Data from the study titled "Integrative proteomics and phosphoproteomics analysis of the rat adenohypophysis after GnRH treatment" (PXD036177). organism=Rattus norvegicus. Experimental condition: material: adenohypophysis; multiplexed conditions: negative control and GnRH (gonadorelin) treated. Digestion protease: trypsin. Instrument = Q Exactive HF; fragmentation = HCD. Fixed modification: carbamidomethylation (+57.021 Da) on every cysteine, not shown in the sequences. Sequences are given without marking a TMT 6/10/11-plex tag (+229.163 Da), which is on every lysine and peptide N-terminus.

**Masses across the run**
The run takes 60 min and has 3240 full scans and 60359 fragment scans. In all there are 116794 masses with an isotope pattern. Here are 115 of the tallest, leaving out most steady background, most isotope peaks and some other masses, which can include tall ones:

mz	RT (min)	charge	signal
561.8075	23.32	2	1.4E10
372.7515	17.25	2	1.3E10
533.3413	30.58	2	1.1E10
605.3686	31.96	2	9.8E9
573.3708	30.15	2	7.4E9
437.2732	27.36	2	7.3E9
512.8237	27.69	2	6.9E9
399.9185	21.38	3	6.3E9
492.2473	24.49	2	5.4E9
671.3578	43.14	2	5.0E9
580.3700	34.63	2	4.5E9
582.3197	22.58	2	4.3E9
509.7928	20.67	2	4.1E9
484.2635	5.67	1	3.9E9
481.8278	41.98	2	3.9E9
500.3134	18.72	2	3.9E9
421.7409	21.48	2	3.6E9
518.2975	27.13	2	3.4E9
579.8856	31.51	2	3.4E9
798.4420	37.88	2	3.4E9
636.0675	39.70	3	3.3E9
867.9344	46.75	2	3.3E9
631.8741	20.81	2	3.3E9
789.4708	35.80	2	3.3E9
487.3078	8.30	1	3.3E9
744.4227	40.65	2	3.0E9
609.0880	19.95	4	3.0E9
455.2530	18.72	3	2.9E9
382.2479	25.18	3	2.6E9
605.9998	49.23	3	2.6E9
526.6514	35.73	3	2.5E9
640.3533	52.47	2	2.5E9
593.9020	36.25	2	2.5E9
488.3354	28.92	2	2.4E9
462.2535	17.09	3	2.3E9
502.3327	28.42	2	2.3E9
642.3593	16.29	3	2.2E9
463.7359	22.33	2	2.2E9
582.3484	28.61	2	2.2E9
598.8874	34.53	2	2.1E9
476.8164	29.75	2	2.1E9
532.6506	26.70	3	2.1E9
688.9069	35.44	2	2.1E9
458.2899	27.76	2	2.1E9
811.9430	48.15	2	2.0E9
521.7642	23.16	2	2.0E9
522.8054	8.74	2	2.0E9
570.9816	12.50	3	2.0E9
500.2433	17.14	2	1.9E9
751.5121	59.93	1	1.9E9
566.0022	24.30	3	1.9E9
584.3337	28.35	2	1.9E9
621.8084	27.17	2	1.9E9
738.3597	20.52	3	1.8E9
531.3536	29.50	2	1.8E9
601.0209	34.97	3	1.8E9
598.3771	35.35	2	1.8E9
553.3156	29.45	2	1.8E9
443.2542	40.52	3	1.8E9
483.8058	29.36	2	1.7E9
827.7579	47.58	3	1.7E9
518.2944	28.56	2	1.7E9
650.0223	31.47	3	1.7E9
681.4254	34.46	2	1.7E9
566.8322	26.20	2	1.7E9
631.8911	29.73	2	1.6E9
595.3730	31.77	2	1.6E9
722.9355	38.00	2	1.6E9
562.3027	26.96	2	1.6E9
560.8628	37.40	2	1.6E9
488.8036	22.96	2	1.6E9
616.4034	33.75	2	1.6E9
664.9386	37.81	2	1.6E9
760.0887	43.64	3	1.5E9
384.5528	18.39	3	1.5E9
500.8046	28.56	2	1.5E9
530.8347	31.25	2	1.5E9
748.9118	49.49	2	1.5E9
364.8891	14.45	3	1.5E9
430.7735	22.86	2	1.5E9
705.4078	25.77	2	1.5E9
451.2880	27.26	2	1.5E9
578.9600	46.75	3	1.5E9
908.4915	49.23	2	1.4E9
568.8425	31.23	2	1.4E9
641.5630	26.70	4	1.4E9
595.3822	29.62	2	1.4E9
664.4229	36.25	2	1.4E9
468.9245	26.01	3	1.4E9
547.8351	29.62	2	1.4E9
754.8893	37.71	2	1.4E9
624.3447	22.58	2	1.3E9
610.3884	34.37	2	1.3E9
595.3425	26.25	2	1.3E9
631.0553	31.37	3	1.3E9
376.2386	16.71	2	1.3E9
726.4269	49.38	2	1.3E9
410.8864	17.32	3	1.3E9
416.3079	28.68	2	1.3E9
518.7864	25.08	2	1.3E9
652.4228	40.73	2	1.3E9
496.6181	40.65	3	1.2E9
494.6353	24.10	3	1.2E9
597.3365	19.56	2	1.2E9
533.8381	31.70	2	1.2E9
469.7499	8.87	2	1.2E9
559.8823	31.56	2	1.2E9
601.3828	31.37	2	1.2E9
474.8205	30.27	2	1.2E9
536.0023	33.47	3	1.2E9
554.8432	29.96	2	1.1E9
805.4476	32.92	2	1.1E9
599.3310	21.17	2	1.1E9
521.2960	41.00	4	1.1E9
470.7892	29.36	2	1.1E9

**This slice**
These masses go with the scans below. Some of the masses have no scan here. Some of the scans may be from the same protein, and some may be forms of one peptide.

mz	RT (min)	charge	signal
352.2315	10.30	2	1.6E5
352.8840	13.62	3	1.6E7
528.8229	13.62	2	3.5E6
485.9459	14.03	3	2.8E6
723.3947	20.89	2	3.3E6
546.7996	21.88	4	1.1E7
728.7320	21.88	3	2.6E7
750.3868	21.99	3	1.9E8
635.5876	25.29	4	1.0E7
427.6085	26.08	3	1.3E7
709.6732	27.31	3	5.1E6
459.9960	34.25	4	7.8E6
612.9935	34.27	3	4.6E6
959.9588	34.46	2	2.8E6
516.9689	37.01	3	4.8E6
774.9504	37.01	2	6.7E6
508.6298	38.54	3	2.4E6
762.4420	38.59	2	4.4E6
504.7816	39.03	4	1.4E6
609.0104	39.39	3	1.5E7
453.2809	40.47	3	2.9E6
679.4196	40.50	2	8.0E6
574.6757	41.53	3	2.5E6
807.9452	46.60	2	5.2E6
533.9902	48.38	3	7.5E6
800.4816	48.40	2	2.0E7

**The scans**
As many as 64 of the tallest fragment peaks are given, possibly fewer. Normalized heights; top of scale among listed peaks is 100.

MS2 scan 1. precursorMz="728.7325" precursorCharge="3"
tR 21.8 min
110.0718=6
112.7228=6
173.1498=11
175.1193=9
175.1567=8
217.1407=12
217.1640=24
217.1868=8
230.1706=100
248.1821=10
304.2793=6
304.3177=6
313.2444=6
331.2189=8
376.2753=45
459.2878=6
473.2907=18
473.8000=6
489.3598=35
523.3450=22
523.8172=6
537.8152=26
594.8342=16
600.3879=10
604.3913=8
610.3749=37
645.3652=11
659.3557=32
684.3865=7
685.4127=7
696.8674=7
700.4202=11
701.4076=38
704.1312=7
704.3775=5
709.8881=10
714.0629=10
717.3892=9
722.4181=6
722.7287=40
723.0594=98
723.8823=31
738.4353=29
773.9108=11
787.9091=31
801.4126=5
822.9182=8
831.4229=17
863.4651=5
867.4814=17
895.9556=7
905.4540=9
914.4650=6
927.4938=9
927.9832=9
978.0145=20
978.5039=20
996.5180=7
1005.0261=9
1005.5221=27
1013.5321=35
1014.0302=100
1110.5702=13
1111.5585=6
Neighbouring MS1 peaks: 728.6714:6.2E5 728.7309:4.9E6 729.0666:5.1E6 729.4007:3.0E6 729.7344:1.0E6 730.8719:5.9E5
Fragment matches: 230.1706 cleaved tag, 331.2189 b1, 376.2753 y1, 473.2907 b4++, 523.3450 y2, 537.8152 b5++, 594.8342 b6++, 610.3749 y3, 659.3557 b7++, 722.7287 precursor-H2O+++, 723.0594 precursor-NH3+++, 723.8823 b8++, 738.4353 y4, 787.9091 b9++, 822.9182 b10-NH3++, 831.4229 b10++, 863.4651 y10++, 867.4814 y5, 895.9556 b11-H2O++, 927.4938 y11++, 978.5039 y6-H2O, 996.5180 y6, 1110.5702 y7
Candidate peptides: {"TQKEENEEQSFK": "99%"}
From: Kinesin family member 13B (Kif13b, A0ABK0LK29)

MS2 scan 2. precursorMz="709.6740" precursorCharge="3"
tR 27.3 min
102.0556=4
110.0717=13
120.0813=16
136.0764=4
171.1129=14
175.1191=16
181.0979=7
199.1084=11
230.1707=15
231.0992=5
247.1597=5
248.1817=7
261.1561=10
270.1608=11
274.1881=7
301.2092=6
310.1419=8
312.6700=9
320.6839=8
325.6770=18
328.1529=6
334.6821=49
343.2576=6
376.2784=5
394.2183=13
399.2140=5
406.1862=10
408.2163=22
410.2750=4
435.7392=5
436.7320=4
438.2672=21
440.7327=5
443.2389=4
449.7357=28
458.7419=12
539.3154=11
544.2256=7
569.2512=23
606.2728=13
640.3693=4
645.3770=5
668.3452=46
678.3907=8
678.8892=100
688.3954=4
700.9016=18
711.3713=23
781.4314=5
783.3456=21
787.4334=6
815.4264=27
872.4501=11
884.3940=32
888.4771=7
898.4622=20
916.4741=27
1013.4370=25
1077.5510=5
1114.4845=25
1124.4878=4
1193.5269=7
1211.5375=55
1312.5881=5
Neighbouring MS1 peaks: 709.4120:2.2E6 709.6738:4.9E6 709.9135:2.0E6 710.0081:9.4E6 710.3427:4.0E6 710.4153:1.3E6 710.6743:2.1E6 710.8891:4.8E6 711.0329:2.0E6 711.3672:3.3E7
Fragment matches: 102.0556 immonium E, 110.0717 immonium H, 120.0813 immonium F, 136.0764 immonium Y, 171.1129 int(TP-CO), 175.1191 y1, 181.0979 int(TP-H2O), 199.1084 int(TP), 230.1707 cleaved tag, 231.0992 int(TE), 261.1561 b3-H2O++, 270.1608 b3++, 301.2092 b1, 310.1419 int(PTE-H2O), 325.6770 b4-H2O++, 328.1529 int(PTE), 334.6821 b4++, 399.2140 b5-H2O++, 406.1862 y3, 408.2163 b5++, 410.2750 a2, 438.2672 b2, 449.7357 b6-H2O++, 458.7419 b6++, 539.3154 b3, 544.2256 int(PTETD), 569.2512 y4, 606.2728 y10++, 783.3456 y6, 787.4334 a5, 815.4264 b5, 884.3940 y7, 888.4771 a6, 898.4622 b6-H2O, 916.4741 b6, 1013.4370 y8, 1114.4845 y9, 1193.5269 y10-H2O, 1211.5375 y10, 1312.5881 y11
Candidate peptides: {"AHTEFTPTETDVYACR": "99%"}
From: Beta-2-microglobulin (B2m, P07151)

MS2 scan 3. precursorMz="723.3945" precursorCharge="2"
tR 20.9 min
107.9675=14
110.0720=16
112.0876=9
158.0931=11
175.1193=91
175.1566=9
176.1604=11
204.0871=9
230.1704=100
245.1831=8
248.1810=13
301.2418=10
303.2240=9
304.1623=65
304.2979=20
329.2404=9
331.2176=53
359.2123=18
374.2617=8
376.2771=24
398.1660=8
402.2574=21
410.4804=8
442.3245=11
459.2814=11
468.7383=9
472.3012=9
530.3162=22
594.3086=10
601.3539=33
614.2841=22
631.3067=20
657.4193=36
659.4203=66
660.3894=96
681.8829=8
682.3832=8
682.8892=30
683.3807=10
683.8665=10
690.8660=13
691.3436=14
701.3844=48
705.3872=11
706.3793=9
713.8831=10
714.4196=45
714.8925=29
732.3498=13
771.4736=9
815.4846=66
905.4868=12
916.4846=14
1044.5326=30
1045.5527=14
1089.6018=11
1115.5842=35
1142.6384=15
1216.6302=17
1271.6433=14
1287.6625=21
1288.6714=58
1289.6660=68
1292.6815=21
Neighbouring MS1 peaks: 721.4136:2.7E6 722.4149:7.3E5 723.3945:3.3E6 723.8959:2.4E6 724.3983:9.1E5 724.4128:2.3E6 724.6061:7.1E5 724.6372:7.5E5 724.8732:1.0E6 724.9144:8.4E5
Fragment matches: 112.0876 immonium R-NH3, 158.0931 y1-NH3, 175.1193 y1, 230.1704 cleaved tag, 303.2240 a1, 304.1623 y2, 331.2176 b1, 374.2617 a2, 402.2574 b2, 459.2814 b3, 530.3162 b4, 601.3539 b5, 614.2841 y5-NH3, 631.3067 y5, 714.8925 precursor-NH3++, 732.3498 y6, 815.4846 b7, 916.4846 y8, 1044.5326 y10, 1115.5842 y11, 1142.6384 b10
Candidate peptides: {"TAGAALTPTEER": "99%"}
From: Unconventional myosin-IXb (Myo9b, Q63358)

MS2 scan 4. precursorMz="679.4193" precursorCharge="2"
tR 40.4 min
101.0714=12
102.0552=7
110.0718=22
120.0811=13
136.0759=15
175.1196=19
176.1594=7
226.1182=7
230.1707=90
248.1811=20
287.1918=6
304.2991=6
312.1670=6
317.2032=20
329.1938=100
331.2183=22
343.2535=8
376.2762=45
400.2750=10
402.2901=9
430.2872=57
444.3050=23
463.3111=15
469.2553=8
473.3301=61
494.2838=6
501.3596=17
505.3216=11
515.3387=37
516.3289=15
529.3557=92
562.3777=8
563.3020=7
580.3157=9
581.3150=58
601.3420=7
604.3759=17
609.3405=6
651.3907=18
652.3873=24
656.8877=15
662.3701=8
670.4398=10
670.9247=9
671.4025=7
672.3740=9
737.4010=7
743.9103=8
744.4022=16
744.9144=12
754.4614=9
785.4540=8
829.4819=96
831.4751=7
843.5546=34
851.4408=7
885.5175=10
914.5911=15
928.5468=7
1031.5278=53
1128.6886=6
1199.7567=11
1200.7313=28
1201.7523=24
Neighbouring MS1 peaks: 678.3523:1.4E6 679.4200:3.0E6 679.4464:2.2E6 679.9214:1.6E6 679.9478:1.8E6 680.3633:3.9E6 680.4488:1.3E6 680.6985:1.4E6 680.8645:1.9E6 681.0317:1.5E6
Fragment matches: 101.0714 immonium Q, 230.1707 cleaved tag, 317.2032 b1, 376.2762 y1, 402.2901 a2, 430.2872 b2, 473.3301 y2, 501.3596 a3, 529.3557 b3, 604.3759 y3, 754.4614 b5, 829.4819 y5, 928.5468 y6
Candidate peptides: {"SLVPQMPK": "99%"}
From: Kinesin family member 13B (Kif13b, A0ABK0LK29)
Likely co-fragmented peptide: TIAPALVSK, charge 2, m/z 679.45; its peaks: 444.3050 b2, 463.3111 y2, 515.3387 b3, 562.3777 y3, 843.5546 y6, 914.5911 y7

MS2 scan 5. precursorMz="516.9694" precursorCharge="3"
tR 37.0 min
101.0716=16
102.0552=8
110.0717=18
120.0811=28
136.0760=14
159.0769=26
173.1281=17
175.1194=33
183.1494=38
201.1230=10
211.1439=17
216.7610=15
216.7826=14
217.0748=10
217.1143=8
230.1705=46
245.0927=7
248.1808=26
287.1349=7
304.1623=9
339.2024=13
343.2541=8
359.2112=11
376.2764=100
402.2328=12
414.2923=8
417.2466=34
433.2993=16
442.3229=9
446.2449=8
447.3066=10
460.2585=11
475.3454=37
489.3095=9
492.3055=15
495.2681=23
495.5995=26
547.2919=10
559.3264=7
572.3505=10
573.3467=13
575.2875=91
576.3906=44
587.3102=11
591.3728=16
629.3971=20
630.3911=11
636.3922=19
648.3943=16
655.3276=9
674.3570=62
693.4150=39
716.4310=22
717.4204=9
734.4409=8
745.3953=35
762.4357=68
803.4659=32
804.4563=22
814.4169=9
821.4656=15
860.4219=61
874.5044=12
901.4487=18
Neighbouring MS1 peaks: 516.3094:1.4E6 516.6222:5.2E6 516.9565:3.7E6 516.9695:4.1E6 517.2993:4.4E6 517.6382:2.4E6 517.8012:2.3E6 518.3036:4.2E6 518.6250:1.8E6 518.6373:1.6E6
Fragment matches: 102.0552 immonium E, 230.1705 cleaved tag, 359.2112 b1, 376.2764 y1, 460.2585 b2, 475.3454 y2, 573.3467 b3, 576.3906 y3, 745.3953 b5, 860.4219 b6
Candidate peptides: {"ETLGDDITVK": "99%"}
From: Signal peptide peptidase-like 2A (Sppl2a, A0A0G2JYA3)

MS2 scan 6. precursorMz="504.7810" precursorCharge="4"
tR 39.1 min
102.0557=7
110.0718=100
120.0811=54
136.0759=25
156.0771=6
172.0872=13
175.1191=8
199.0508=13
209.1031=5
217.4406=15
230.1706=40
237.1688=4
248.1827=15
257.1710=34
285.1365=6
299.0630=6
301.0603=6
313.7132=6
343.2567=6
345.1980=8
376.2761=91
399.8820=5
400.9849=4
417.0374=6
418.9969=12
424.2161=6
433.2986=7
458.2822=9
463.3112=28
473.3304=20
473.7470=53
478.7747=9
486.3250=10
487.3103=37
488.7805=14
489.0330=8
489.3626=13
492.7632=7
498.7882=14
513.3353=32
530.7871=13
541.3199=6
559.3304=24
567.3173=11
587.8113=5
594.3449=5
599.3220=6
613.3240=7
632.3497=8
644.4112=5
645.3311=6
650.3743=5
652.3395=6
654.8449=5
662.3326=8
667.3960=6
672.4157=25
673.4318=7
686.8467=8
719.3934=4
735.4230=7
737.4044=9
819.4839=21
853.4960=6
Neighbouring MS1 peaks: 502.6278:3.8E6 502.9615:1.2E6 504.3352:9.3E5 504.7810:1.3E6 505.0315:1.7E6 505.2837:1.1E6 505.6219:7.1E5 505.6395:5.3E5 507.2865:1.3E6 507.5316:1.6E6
Fragment matches: 110.0718 immonium H, 120.0811 immonium F, 209.1031 int(HA), 230.1706 cleaved tag, 257.1710 y2++, 285.1365 int(FH), 313.7132 y3++, 345.1980 b1, 376.2761 y1, 399.8820 y8+++, 458.2822 b2, 478.7747 b6++, 488.7805 precursor-CH4SO++++, 489.0330 precursor-CH4SO++++ M+1, 498.7882 y7-CH4SO++, 513.3353 y2, 530.7871 y7++, 541.3199 b3-H2O, 559.3304 b3, 567.3173 y8-CH4SO++, 587.8113 b8++, 599.3220 y8++, 645.3311 b9++, 672.4157 b4, 686.8467 b10-H2O++, 819.4839 b5
Candidate peptides: {"DITLFHAM(ox)DTLHK": "99%"}
From: Metastasis-associated protein MTA1 (Mta1, Q62599)

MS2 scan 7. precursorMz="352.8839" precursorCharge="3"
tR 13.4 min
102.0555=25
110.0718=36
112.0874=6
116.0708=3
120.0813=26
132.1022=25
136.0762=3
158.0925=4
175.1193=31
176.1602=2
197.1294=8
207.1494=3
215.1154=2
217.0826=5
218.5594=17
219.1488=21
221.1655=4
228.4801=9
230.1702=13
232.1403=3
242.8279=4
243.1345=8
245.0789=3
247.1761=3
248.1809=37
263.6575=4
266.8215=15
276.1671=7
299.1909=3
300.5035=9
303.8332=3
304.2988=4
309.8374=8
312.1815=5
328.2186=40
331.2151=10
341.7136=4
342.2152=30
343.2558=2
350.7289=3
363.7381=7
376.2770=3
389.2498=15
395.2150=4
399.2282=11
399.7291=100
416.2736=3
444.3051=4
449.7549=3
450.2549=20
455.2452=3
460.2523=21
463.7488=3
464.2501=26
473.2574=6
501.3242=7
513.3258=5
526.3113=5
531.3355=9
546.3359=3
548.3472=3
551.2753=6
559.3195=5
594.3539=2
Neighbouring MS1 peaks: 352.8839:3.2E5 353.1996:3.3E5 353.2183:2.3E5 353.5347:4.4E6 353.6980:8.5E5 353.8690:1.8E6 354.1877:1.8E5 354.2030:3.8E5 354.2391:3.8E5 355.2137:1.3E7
Fragment matches: 110.0718 immonium H, 112.0874 immonium R-NH3, 158.0925 y1-NH3, 175.1193 y1, 230.1702 cleaved tag, 263.6575 y4++, 331.2151 b1, 389.2498 y3, 444.3051 b2, 513.3258 b3-H2O, 526.3113 y4, 531.3355 b3
Candidate peptides: {"TLSHTIR": "95%"}
From: Mitochondrial potassium channel (Ccdc51, Q5PPN7)

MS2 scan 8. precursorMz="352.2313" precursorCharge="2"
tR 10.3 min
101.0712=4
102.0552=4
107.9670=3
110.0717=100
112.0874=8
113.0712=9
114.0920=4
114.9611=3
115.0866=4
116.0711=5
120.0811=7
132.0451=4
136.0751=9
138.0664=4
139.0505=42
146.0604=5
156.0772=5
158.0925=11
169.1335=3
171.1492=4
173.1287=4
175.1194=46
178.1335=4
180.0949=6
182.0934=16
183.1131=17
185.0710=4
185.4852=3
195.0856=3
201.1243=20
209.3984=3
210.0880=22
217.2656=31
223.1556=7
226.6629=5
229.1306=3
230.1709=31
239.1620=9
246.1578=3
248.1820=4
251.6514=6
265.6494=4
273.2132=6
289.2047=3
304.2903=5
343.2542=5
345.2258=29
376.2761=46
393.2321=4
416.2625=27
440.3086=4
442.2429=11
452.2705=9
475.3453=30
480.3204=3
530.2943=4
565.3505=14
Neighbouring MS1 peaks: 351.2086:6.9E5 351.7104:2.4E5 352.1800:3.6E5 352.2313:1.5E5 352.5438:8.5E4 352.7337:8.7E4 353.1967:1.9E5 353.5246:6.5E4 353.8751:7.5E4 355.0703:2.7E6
Fragment matches: no assignments
Candidate peptides: not identified

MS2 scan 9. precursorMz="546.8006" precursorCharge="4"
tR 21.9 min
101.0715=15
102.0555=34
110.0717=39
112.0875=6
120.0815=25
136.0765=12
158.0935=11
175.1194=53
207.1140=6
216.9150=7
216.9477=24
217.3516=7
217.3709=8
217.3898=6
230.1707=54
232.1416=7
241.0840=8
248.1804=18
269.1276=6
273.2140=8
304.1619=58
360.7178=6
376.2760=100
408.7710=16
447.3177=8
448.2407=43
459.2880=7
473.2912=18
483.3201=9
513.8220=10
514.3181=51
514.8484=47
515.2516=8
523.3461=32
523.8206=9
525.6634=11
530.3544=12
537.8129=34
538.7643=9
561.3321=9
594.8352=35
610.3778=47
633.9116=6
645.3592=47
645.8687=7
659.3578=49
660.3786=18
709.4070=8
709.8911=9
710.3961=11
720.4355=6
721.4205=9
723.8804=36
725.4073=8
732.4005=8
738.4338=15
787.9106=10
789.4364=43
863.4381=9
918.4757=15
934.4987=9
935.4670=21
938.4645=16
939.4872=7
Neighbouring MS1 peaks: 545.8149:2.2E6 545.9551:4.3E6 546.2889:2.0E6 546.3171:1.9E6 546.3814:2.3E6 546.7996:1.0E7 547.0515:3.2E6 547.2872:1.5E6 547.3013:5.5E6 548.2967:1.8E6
Same neutral mass as scan 1, at another charge and at about the same time. Recurring here: scan 1's b6++, b7++, b8++, b9++, y1, y2, y3 and y4.
Fragment matches: 101.0715 immonium Q, 102.0555 immonium E, 120.0815 immonium F, 230.1707 cleaved tag, 360.7178 y4-H2O++, 376.2760 y1, 408.7710 b3++, 473.2912 b4++, 523.3461 y2, 537.8129 b5++, 594.8352 b6++, 610.3778 y3, 659.3578 b7++, 723.8804 b8++, 738.4338 y4, 787.9106 b9++, 918.4757 y11-H2O++
Candidate peptides: {"TQKEENEEQSFK": "99%"}
From: Kinesin family member 13B (Kif13b, A0ABK0LK29)

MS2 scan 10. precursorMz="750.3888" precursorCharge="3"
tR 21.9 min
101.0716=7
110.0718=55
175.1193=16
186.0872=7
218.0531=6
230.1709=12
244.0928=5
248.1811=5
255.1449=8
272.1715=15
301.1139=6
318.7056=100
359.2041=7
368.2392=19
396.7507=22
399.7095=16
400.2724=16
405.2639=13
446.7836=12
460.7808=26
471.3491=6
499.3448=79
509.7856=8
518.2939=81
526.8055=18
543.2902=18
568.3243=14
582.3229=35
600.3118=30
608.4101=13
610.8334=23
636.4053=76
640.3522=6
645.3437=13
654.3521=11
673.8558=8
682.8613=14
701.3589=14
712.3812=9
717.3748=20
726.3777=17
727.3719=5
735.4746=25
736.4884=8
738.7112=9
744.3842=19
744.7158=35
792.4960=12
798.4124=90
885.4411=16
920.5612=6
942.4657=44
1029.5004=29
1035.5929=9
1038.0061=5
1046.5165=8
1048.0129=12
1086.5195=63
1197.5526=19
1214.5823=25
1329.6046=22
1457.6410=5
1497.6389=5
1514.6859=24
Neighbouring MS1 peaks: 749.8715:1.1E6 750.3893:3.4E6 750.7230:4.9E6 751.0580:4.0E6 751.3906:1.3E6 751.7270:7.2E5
Fragment matches: 101.0716 immonium Q, 110.0718 immonium H, 175.1193 y1, 186.0872 int(GQ), 230.1709 cleaved tag, 244.0928 int(QD), 255.1449 y2-NH3, 272.1715 y2, 301.1139 int(GQD), 318.7056 b4++, 359.2041 y3, 368.2392 b5++, 396.7507 b6++, 399.7095 y8++, 400.2724 b2, 460.7808 b7++, 471.3491 a3, 499.3448 b3, 509.7856 b8-NH3++, 518.2939 b8++, 543.2902 y5, 582.3229 b9++, 600.3118 y6, 608.4101 a4, 610.8334 b10++, 636.4053 b4, 645.3437 b11-H2O++, 654.3521 b11++, 673.8558 b12-H2O++, 682.8613 b12++, 701.3589 y7, 717.3748 b13-H2O++, 726.3777 b13++, 735.4746 b5, 744.3842 precursor-H2O+++, 744.7158 precursor-NH3+++, 792.4960 b6, 798.4124 y8, 885.4411 y9, 920.5612 b7, 942.4657 y10, 1029.5004 y11, 1086.5195 y12, 1197.5526 y13-NH3, 1214.5823 y13, 1329.6046 y14, 1514.6859 y16
Candidate peptides: {"GLVHVGQDQGSGSPTGPSSPR": "99%"}
From: Mitochondrial potassium channel (Ccdc51, Q5PPN7)

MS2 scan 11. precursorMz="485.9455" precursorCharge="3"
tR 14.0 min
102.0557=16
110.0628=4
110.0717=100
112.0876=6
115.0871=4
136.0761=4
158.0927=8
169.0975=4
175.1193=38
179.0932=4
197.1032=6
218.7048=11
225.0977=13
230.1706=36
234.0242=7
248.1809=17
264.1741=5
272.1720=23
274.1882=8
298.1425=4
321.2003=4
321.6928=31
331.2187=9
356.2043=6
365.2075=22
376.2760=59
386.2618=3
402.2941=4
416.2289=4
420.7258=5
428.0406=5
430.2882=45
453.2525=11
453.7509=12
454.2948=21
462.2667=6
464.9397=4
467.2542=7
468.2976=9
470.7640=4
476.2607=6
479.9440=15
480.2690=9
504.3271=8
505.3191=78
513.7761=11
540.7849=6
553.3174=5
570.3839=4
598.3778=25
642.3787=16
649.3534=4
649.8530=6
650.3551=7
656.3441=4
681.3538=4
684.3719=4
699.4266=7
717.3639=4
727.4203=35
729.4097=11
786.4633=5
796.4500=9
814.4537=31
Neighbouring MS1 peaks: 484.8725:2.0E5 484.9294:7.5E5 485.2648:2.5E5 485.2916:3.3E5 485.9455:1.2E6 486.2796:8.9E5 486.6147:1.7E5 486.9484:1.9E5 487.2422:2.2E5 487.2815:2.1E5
Fragment matches: 102.0557 immonium E, 110.0717 immonium H, 169.0975 int(PA), 197.1032 int(SH-CO), 225.0977 int(SH), 230.1706 cleaved tag, 298.1425 int(PAE), 321.6928 y3++, 331.2187 b1, 356.2043 y4-H2O++, 365.2075 y4++, 376.2760 y1, 402.2941 a2, 420.7258 y5-H2O++, 430.2882 b2, 467.2542 b7-H2O++, 476.2607 b7++, 479.9440 precursor-H2O+++, 480.2690 precursor-NH3+++, 505.3191 y2, 513.7761 y7++, 540.7849 b8++, 570.3839 a4, 598.3778 b4, 642.3787 y3, 699.4266 a5, 727.4203 b5, 729.4097 y4, 786.4633 a6, 796.4500 b6-H2O, 814.4537 b6
Candidate peptides: {"TVPAESHEK": "99%"}
From: Unconventional myosin-IXb (Myo9b, Q63358)

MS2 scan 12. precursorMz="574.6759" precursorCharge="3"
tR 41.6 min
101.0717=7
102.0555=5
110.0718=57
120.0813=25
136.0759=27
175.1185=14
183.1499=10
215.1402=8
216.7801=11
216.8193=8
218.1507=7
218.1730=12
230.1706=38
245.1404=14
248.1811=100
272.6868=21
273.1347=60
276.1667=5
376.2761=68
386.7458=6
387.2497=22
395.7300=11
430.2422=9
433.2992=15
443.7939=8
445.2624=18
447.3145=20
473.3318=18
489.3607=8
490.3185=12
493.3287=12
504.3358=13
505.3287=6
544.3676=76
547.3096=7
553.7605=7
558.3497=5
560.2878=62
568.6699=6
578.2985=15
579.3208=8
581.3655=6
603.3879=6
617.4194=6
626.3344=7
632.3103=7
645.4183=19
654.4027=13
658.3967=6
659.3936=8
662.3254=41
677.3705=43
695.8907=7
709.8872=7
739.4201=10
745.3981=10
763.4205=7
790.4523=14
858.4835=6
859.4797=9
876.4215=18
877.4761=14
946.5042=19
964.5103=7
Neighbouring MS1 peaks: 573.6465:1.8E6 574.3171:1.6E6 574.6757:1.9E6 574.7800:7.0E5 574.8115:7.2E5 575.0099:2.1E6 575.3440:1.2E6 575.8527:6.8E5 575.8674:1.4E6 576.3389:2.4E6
Fragment matches: 230.1706 cleaved tag, 272.6868 y3++, 376.2761 y1, 447.3145 y2, 544.3676 y3, 560.2878 b4-H2O, 568.6699 precursor-H2O+++, 578.2985 b4, 645.4183 y4, 677.3705 b5, 790.4523 b6, 859.4797 b7-H2O, 877.4761 b7, 946.5042 b8-H2O, 964.5103 b8
Candidate peptides: {"SSSSVLSSLTPAK": "99%"}
From: Metastasis-associated protein MTA1 (Mta1, Q62599)

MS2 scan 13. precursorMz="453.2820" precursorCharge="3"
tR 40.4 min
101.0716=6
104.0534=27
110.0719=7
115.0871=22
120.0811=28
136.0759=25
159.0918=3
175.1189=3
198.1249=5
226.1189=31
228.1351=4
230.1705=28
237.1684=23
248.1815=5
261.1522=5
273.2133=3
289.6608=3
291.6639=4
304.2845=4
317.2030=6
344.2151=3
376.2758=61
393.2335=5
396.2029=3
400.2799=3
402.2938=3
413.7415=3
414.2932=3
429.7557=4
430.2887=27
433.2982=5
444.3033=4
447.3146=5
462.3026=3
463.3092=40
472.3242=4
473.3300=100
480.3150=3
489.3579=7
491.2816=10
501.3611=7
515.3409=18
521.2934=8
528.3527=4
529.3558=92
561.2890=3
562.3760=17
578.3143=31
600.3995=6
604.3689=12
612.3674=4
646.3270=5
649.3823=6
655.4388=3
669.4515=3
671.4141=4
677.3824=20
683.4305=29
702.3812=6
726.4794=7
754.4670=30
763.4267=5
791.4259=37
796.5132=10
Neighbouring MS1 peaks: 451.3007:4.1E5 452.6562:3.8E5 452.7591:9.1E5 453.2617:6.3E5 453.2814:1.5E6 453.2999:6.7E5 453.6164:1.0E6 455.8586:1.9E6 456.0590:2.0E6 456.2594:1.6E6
The same neutral mass as scan 4, at another charge and at about the same time. The peaks in common include scan 4's b1, b2, b3, b5, y1, y2 and y3.
Fragment matches: 101.0716 immonium Q, 104.0534 immonium M, 198.1249 int(PQ-CO), 226.1189 int(PQ), 230.1705 cleaved tag, 237.1684 y2++, 317.2030 b1, 376.2758 y1, 402.2938 a2, 430.2887 b2, 473.3300 y2, 501.3611 a3, 529.3558 b3, 604.3689 y3, 754.4670 b5
Candidate peptides: {"SLVPQMPK": "99%"}
From: Kinesin family member 13B (Kif13b, A0ABK0LK29)

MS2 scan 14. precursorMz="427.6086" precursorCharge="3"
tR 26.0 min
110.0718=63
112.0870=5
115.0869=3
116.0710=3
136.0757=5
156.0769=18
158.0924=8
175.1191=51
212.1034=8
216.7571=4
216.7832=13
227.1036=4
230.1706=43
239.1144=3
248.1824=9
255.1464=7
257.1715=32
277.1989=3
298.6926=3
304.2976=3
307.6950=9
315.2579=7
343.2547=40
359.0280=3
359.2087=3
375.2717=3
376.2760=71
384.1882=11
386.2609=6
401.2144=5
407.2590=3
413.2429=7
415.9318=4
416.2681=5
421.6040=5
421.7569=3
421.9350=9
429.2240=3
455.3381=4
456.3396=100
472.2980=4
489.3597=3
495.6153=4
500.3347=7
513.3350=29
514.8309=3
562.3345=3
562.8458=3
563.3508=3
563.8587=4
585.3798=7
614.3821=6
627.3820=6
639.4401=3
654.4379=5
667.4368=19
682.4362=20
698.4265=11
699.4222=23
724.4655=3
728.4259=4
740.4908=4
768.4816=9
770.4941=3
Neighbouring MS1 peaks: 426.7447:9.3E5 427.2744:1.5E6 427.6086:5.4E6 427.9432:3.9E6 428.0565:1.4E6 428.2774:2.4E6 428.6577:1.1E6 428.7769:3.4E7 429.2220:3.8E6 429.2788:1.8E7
Fragment matches: 110.0718 immonium H, 212.1034 int(PN), 230.1706 cleaved tag, 239.1144 int(TH), 257.1715 y2++, 298.6926 y3-H2O++, 307.6950 y3++, 315.2579 a1, 343.2547 b1, 376.2760 y1, 413.2429 y5++, 421.6040 precursor-H2O+++, 421.9350 precursor-NH3+++, 456.3396 b2, 513.3350 y2, 614.3821 y3, 639.4401 a4, 667.4368 b4, 728.4259 y4, 740.4908 a5, 768.4816 b5
Candidate peptides: {"LLPNTHK": "99%"}
From: Surfeit 2 (Surf2, A6JTJ3)

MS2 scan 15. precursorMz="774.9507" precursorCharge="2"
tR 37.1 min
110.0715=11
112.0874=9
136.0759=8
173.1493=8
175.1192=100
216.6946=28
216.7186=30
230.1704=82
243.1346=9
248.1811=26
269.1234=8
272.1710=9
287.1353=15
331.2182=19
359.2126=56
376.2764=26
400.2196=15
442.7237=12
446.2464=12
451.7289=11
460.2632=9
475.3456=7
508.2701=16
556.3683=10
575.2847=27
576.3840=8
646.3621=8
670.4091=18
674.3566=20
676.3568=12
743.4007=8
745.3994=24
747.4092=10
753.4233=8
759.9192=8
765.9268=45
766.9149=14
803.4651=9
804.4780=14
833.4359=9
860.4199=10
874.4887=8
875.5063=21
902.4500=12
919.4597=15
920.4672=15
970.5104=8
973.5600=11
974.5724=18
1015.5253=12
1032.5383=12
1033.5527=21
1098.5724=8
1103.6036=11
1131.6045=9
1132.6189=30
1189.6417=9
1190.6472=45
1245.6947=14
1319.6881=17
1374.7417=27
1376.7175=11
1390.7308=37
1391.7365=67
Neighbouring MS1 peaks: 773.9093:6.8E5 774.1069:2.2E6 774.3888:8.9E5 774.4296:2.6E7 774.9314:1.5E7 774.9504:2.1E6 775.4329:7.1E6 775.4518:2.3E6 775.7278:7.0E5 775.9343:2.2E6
Same neutral mass as scan 5, in a different charge state and at about the same time. The peaks in common include that scan's b1, b2, b5, b6, y1, y2 and y3.
Fragment matches: 230.1704 cleaved tag, 331.2182 a1, 359.2126 b1, 376.2764 y1, 460.2632 b2, 475.3456 y2, 576.3840 y3, 745.3994 b5, 860.4199 b6
Candidate peptides: {"ETLGDDITVK": "90%"}
From: Signal peptide peptidase-like 2A (Sppl2a, A0A0G2JYA3)

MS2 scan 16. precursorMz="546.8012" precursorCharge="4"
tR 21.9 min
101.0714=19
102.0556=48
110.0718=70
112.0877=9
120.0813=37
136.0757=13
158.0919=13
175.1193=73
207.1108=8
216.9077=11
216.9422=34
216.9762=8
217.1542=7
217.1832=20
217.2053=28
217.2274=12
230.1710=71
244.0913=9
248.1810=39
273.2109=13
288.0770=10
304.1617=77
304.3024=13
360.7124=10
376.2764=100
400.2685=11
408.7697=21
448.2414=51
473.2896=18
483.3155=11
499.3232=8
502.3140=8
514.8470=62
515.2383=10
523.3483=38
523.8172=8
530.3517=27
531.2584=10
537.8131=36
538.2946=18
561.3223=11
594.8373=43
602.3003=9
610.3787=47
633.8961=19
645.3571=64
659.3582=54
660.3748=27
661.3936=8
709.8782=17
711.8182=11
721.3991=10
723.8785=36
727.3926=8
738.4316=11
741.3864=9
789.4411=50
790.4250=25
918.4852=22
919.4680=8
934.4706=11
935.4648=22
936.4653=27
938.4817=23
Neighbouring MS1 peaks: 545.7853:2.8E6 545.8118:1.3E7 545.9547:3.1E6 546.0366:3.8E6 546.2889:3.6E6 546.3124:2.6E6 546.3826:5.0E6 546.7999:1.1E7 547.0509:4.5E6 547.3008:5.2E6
Same neutral mass as scan 1, at another charge and at about the same time. Recurring here: that scan's b5++, b6++, b7++, b8++, y1, y2, y3 and y4.
Fragment matches: 101.0714 immonium Q, 102.0556 immonium E, 120.0813 immonium F, 230.1710 cleaved tag, 360.7124 y4-H2O++, 376.2764 y1, 408.7697 b3++, 473.2896 b4++, 523.3483 y2, 537.8131 b5++, 594.8373 b6++, 610.3787 y3, 659.3582 b7++, 721.3991 y4-NH3, 723.8785 b8++, 738.4316 y4, 918.4852 y11-H2O++
Candidate peptides: {"TQKEENEEQSFK": "99%"}
From: Kinesin family member 13B (Kif13b, A0ABK0LK29)

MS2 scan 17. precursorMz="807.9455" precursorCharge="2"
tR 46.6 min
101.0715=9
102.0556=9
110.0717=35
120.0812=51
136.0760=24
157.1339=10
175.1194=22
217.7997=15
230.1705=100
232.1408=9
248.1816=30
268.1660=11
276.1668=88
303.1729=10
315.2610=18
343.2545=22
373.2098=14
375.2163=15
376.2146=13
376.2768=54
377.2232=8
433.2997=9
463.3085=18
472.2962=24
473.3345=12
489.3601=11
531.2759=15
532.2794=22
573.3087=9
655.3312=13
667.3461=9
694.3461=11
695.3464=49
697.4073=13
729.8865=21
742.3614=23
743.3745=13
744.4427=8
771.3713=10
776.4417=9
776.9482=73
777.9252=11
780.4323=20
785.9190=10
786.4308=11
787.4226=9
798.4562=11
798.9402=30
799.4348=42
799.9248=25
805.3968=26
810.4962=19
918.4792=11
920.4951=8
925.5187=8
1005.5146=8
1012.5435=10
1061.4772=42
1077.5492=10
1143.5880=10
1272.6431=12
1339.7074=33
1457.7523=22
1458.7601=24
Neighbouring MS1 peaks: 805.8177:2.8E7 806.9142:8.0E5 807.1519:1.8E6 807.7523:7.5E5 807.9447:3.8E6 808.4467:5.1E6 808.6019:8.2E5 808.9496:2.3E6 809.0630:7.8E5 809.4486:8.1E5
Fragment matches: 102.0556 immonium E, 120.0812 immonium F, 230.1705 cleaved tag, 315.2610 a1, 343.2545 b1, 376.2768 y1, 463.3085 y2, 472.2962 b2, 697.4073 y4, 798.9402 precursor-H2O++, 799.4348 precursor-NH3++, 805.3968 b5, 810.4962 y5, 918.4792 b6, 925.5187 y6, 1005.5146 b7, 1012.5435 y7, 1143.5880 y8, 1272.6431 y9
Candidate peptides: {"IEMSDLSFSK": "99%"}
From: Beta-2-microglobulin (B2m, P07151)

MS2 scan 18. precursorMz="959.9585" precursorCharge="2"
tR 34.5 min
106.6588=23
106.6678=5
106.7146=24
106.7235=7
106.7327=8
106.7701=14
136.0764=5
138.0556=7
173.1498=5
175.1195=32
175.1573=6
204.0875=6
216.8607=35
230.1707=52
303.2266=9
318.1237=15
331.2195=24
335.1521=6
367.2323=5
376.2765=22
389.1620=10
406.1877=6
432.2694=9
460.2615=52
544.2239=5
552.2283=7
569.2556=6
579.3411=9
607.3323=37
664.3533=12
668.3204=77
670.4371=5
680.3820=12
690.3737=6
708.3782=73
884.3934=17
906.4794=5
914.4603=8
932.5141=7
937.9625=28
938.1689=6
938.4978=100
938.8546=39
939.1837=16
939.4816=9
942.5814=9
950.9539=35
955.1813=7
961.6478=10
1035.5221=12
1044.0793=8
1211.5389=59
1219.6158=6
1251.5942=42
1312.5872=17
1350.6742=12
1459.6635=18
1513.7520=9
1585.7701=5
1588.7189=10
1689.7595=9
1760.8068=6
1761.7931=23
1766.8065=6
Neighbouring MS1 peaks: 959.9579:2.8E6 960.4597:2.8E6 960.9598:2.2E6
Against scan 2, this peptide measures about 208.10 Da lighter. The peaks in common include that scan's y1, y3, y4, y7, y10 and y11. Shifted by that mass: that scan's b3 to 331.2195 (b1 here), b5 to 607.3323 (b3 here), b6 to 708.3782 (b4 here).
Fragment matches: 136.0764 immonium Y, 175.1195 y1, 230.1707 cleaved tag, 303.2266 a1, 318.1237 y2-NH3, 331.2195 b1, 335.1521 y2, 389.1620 y3-NH3, 406.1877 y3, 432.2694 a2, 460.2615 b2, 544.2239 int(PTETD), 552.2283 y4-NH3, 569.2556 y4, 579.3411 a3, 607.3323 b3, 668.3204 y5, 680.3820 a4, 690.3737 b4-H2O, 708.3782 b4, 884.3934 y7, 906.4794 b6, 950.9539 precursor-H2O++, 1035.5221 b7, 1211.5389 y10, 1251.5942 b9, 1312.5872 y11, 1350.6742 b10, 1459.6635 y12
Candidate peptides: {"TEFTPTETDVYACR": "99%"}
From: Beta-2-microglobulin (B2m, P07151)

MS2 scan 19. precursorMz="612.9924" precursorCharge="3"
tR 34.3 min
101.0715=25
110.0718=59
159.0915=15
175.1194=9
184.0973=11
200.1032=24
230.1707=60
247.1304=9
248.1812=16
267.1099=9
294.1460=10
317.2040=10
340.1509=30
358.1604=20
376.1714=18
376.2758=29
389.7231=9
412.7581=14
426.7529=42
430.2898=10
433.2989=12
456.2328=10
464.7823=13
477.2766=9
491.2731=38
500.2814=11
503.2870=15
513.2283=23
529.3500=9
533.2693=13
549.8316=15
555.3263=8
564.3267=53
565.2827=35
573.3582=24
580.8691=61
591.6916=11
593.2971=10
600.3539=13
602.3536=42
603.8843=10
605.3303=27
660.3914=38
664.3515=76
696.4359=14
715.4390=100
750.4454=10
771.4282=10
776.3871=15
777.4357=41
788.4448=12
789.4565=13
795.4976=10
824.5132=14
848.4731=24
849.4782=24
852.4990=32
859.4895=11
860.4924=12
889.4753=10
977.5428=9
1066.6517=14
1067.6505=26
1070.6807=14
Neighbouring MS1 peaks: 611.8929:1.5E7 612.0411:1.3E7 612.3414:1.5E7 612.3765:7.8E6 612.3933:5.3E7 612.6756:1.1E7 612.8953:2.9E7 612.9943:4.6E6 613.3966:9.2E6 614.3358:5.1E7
Fragment matches: 110.0718 immonium H, 175.1194 y1, 230.1707 cleaved tag, 456.2328 y4, 593.2971 y5, 776.3871 b5, 889.4753 b6
Candidate peptides: {"NMTEALLELHGHSR": "90%"}
From: Coronin (Coro2b, F1LMV9)

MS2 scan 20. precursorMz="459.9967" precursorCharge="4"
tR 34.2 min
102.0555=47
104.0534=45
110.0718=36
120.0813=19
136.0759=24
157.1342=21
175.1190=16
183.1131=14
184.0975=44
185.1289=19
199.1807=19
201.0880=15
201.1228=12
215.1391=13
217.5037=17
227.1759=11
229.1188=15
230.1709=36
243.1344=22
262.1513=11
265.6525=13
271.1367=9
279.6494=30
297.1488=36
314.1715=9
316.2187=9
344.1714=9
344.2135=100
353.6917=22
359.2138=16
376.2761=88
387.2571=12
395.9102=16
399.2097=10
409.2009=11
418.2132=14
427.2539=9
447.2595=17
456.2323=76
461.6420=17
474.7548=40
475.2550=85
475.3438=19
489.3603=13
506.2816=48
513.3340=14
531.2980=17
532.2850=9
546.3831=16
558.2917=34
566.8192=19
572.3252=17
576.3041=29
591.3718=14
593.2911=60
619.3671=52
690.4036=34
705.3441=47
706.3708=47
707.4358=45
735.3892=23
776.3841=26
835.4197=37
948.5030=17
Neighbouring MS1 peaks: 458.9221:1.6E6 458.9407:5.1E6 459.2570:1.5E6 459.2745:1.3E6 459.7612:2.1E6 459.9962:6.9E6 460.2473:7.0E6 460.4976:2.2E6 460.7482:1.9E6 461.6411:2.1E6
The same neutral mass as scan 19, at another charge and at about the same time. The peaks in common include that scan's b5, y1, y4 and y5.
Fragment matches: 102.0555 immonium E, 104.0534 immonium M, 110.0718 immonium H, 157.1342 int(AL-CO), 175.1190 y1, 185.1289 int(AL), 199.1807 int(LL-CO), 201.0880 int(EA), 215.1391 int(LE-CO), 227.1759 int(LL), 230.1709 cleaved tag, 243.1344 int(LE), 262.1513 y2, 297.1488 y5++, 314.1715 int(EAL), 316.2187 a1, 344.2135 b1, 353.6917 y6++, 399.2097 y3, 418.2132 y7++, 427.2539 int(EALL), 447.2595 a2, 456.2323 y4, 474.7548 y8++, 475.2550 b2, 531.2980 y9++, 558.2917 b3-H2O, 566.8192 y10++, 576.3041 b3, 593.2911 y5, 705.3441 b4, 706.3708 y6, 776.3841 b5, 835.4197 y7, 948.5030 y8
Candidate peptides: {"NMTEALLELHGHSR": "99%"}
From: Coronin (Coro2b, F1LMV9)

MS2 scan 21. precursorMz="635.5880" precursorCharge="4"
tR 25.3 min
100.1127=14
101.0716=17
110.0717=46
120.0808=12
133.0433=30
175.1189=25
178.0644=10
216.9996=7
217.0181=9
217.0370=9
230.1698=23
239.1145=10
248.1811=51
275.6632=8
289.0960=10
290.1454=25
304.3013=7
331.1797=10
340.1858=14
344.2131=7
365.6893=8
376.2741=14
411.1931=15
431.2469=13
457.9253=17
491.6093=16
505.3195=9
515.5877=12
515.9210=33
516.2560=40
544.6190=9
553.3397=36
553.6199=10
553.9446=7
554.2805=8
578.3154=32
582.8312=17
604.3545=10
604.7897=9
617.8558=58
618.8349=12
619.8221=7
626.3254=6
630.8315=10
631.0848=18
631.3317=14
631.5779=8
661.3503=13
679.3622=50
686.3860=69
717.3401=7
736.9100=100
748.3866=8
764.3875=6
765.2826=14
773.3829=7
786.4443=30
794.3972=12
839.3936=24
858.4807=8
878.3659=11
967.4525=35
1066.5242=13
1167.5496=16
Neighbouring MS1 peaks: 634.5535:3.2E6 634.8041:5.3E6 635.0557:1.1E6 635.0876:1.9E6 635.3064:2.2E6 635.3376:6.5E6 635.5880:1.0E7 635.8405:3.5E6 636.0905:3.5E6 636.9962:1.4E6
Fragment matches: no assignments
Candidate peptides: no peptide assigned

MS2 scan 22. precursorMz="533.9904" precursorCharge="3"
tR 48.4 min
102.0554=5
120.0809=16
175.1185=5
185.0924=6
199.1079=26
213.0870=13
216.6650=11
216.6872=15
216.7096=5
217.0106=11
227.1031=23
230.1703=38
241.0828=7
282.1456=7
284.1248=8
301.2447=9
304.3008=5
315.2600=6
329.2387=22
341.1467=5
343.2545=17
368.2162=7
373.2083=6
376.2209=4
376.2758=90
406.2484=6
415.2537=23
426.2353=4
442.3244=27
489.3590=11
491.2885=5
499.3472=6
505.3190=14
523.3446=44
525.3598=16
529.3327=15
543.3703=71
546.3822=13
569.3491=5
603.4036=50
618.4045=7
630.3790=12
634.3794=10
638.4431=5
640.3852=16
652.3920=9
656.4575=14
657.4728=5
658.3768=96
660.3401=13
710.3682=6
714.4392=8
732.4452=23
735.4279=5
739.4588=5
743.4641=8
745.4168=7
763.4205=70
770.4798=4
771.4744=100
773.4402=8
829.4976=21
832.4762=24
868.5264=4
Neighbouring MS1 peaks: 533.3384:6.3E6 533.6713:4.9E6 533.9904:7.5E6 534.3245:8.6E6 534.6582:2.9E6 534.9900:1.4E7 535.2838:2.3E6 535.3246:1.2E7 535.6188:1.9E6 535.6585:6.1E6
Fragment matches: 102.0554 immonium E, 199.1079 int(PE-CO), 227.1031 int(PE), 230.1703 cleaved tag, 284.1248 int(PEG), 315.2600 a1, 341.1467 int(PEGG), 343.2545 b1, 376.2758 y1, 406.2484 y6-H2O++, 415.2537 y6++, 489.3590 y2, 529.3327 b2, 546.3822 y3, 603.4036 y4, 630.3790 a3, 658.3768 b3, 714.4392 y5-H2O, 732.4452 y5, 829.4976 y6
Candidate peptides: {"IWEIPEGGLK": "99%"}
From: Coronin (Coro2b, F1LMV9)

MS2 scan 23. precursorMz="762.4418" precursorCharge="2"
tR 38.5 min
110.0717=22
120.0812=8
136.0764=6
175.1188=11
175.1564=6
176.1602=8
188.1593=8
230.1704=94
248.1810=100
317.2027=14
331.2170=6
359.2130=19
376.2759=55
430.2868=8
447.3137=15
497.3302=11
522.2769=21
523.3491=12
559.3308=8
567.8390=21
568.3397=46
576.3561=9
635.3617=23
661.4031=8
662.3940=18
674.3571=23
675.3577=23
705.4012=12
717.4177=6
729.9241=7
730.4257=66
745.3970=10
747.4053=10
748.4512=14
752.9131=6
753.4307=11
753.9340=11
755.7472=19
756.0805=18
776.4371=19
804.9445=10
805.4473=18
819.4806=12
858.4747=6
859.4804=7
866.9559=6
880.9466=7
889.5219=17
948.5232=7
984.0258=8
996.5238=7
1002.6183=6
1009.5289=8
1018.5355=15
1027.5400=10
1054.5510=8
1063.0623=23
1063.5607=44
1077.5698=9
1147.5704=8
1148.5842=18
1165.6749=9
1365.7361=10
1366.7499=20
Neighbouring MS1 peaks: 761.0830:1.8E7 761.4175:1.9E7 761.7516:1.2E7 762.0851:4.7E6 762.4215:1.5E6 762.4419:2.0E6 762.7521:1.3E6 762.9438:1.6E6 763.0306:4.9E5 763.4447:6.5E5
Fragment matches: 136.0764 immonium Y, 230.1704 cleaved tag, 331.2170 a1, 359.2130 b1, 376.2759 y1, 430.2868 y2-NH3, 447.3137 y2, 522.2769 b2, 559.3308 y3-NH3, 576.3561 y3, 635.3617 b3, 705.4012 y4, 748.4512 b4, 753.4307 precursor-H2O++, 753.9340 precursor-NH3++, 776.4371 y5, 819.4806 b5, 889.5219 y6, 948.5232 b6, 1077.5698 b7, 1165.6749 y8
Candidate peptides: {"EYILAEEAK": "99%"}
From: procollagen-proline 4-dioxygenase (P4ha2, A0A8I6ASK1)

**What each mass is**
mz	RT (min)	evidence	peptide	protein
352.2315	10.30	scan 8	unlabelled	-
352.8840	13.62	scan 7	TLSHTIR	Ccdc51
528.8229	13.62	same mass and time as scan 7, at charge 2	TLSHTIR	Ccdc51
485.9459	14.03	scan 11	TVPAESHEK	Myo9b
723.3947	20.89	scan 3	TAGAALTPTEER	Myo9b
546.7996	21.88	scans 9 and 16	TQKEENEEQSFK	Kif13b
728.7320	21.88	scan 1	TQKEENEEQSFK	Kif13b
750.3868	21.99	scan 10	GLVHVGQDQGSGSPTGPSSPR	Ccdc51
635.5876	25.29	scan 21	unlabelled	-
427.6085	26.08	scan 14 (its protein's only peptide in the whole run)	LLPNTHK	Surf2 (rests on one peptide)
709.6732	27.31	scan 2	AHTEFTPTETDVYACR	B2m
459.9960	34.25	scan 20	NMTEALLELHGHSR	Coro2b
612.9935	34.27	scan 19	NMTEALLELHGHSR	Coro2b
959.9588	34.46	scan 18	TEFTPTETDVYACR	B2m
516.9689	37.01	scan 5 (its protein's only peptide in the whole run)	ETLGDDITVK	Sppl2a (rests on one peptide)
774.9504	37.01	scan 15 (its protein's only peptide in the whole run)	ETLGDDITVK	Sppl2a (rests on one peptide)
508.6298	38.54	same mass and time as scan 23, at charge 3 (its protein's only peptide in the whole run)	EYILAEEAK	P4ha2 (rests on one peptide)
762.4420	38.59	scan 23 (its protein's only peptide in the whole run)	EYILAEEAK	P4ha2 (rests on one peptide)
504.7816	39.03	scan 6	DITLFHAM(ox)DTLHK	Mta1
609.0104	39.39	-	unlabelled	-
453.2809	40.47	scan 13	SLVPQMPK	Kif13b
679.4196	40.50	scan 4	SLVPQMPK	Kif13b
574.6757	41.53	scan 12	SSSSVLSSLTPAK	Mta1
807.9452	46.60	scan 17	IEMSDLSFSK	B2m
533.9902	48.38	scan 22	IWEIPEGGLK	Coro2b
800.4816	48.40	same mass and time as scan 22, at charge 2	IWEIPEGGLK	Coro2b

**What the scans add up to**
- Scans 1, 4, 9, 13 and 16: 2 peptides of Kinesin family member 13B (Kif13b, A0ABK0LK29). These scans cover residues 208-219 and 1528-1535 of its 1917 residues.
- Scans 2, 17 and 18: 3 peptides of Beta-2-microglobulin (B2m, P07151). These scans cover residues 69-78 and 86-101 of its 119 residues.
- Scans 3 and 11: 2 peptides of Unconventional myosin-IXb (Myo9b, Q63358). These scans cover residues 1125-1133 and 1313-1324 of its 1980 residues.
- Scans 6 and 12: 2 peptides of Metastasis-associated protein MTA1 (Mta1, Q62599). These scans cover residues 248-260 and 555-567 of its 703 residues.
- Scans 7 and 10: 2 peptides of Mitochondrial potassium channel (Ccdc51, Q5PPN7). These scans cover residues 66-72 and 271-291 of its 410 residues.
- Scans 19, 20 and 22: 2 peptides of Coronin (Coro2b, F1LMV9). These scans cover residues 114-123 and 125-138 of its 480 residues.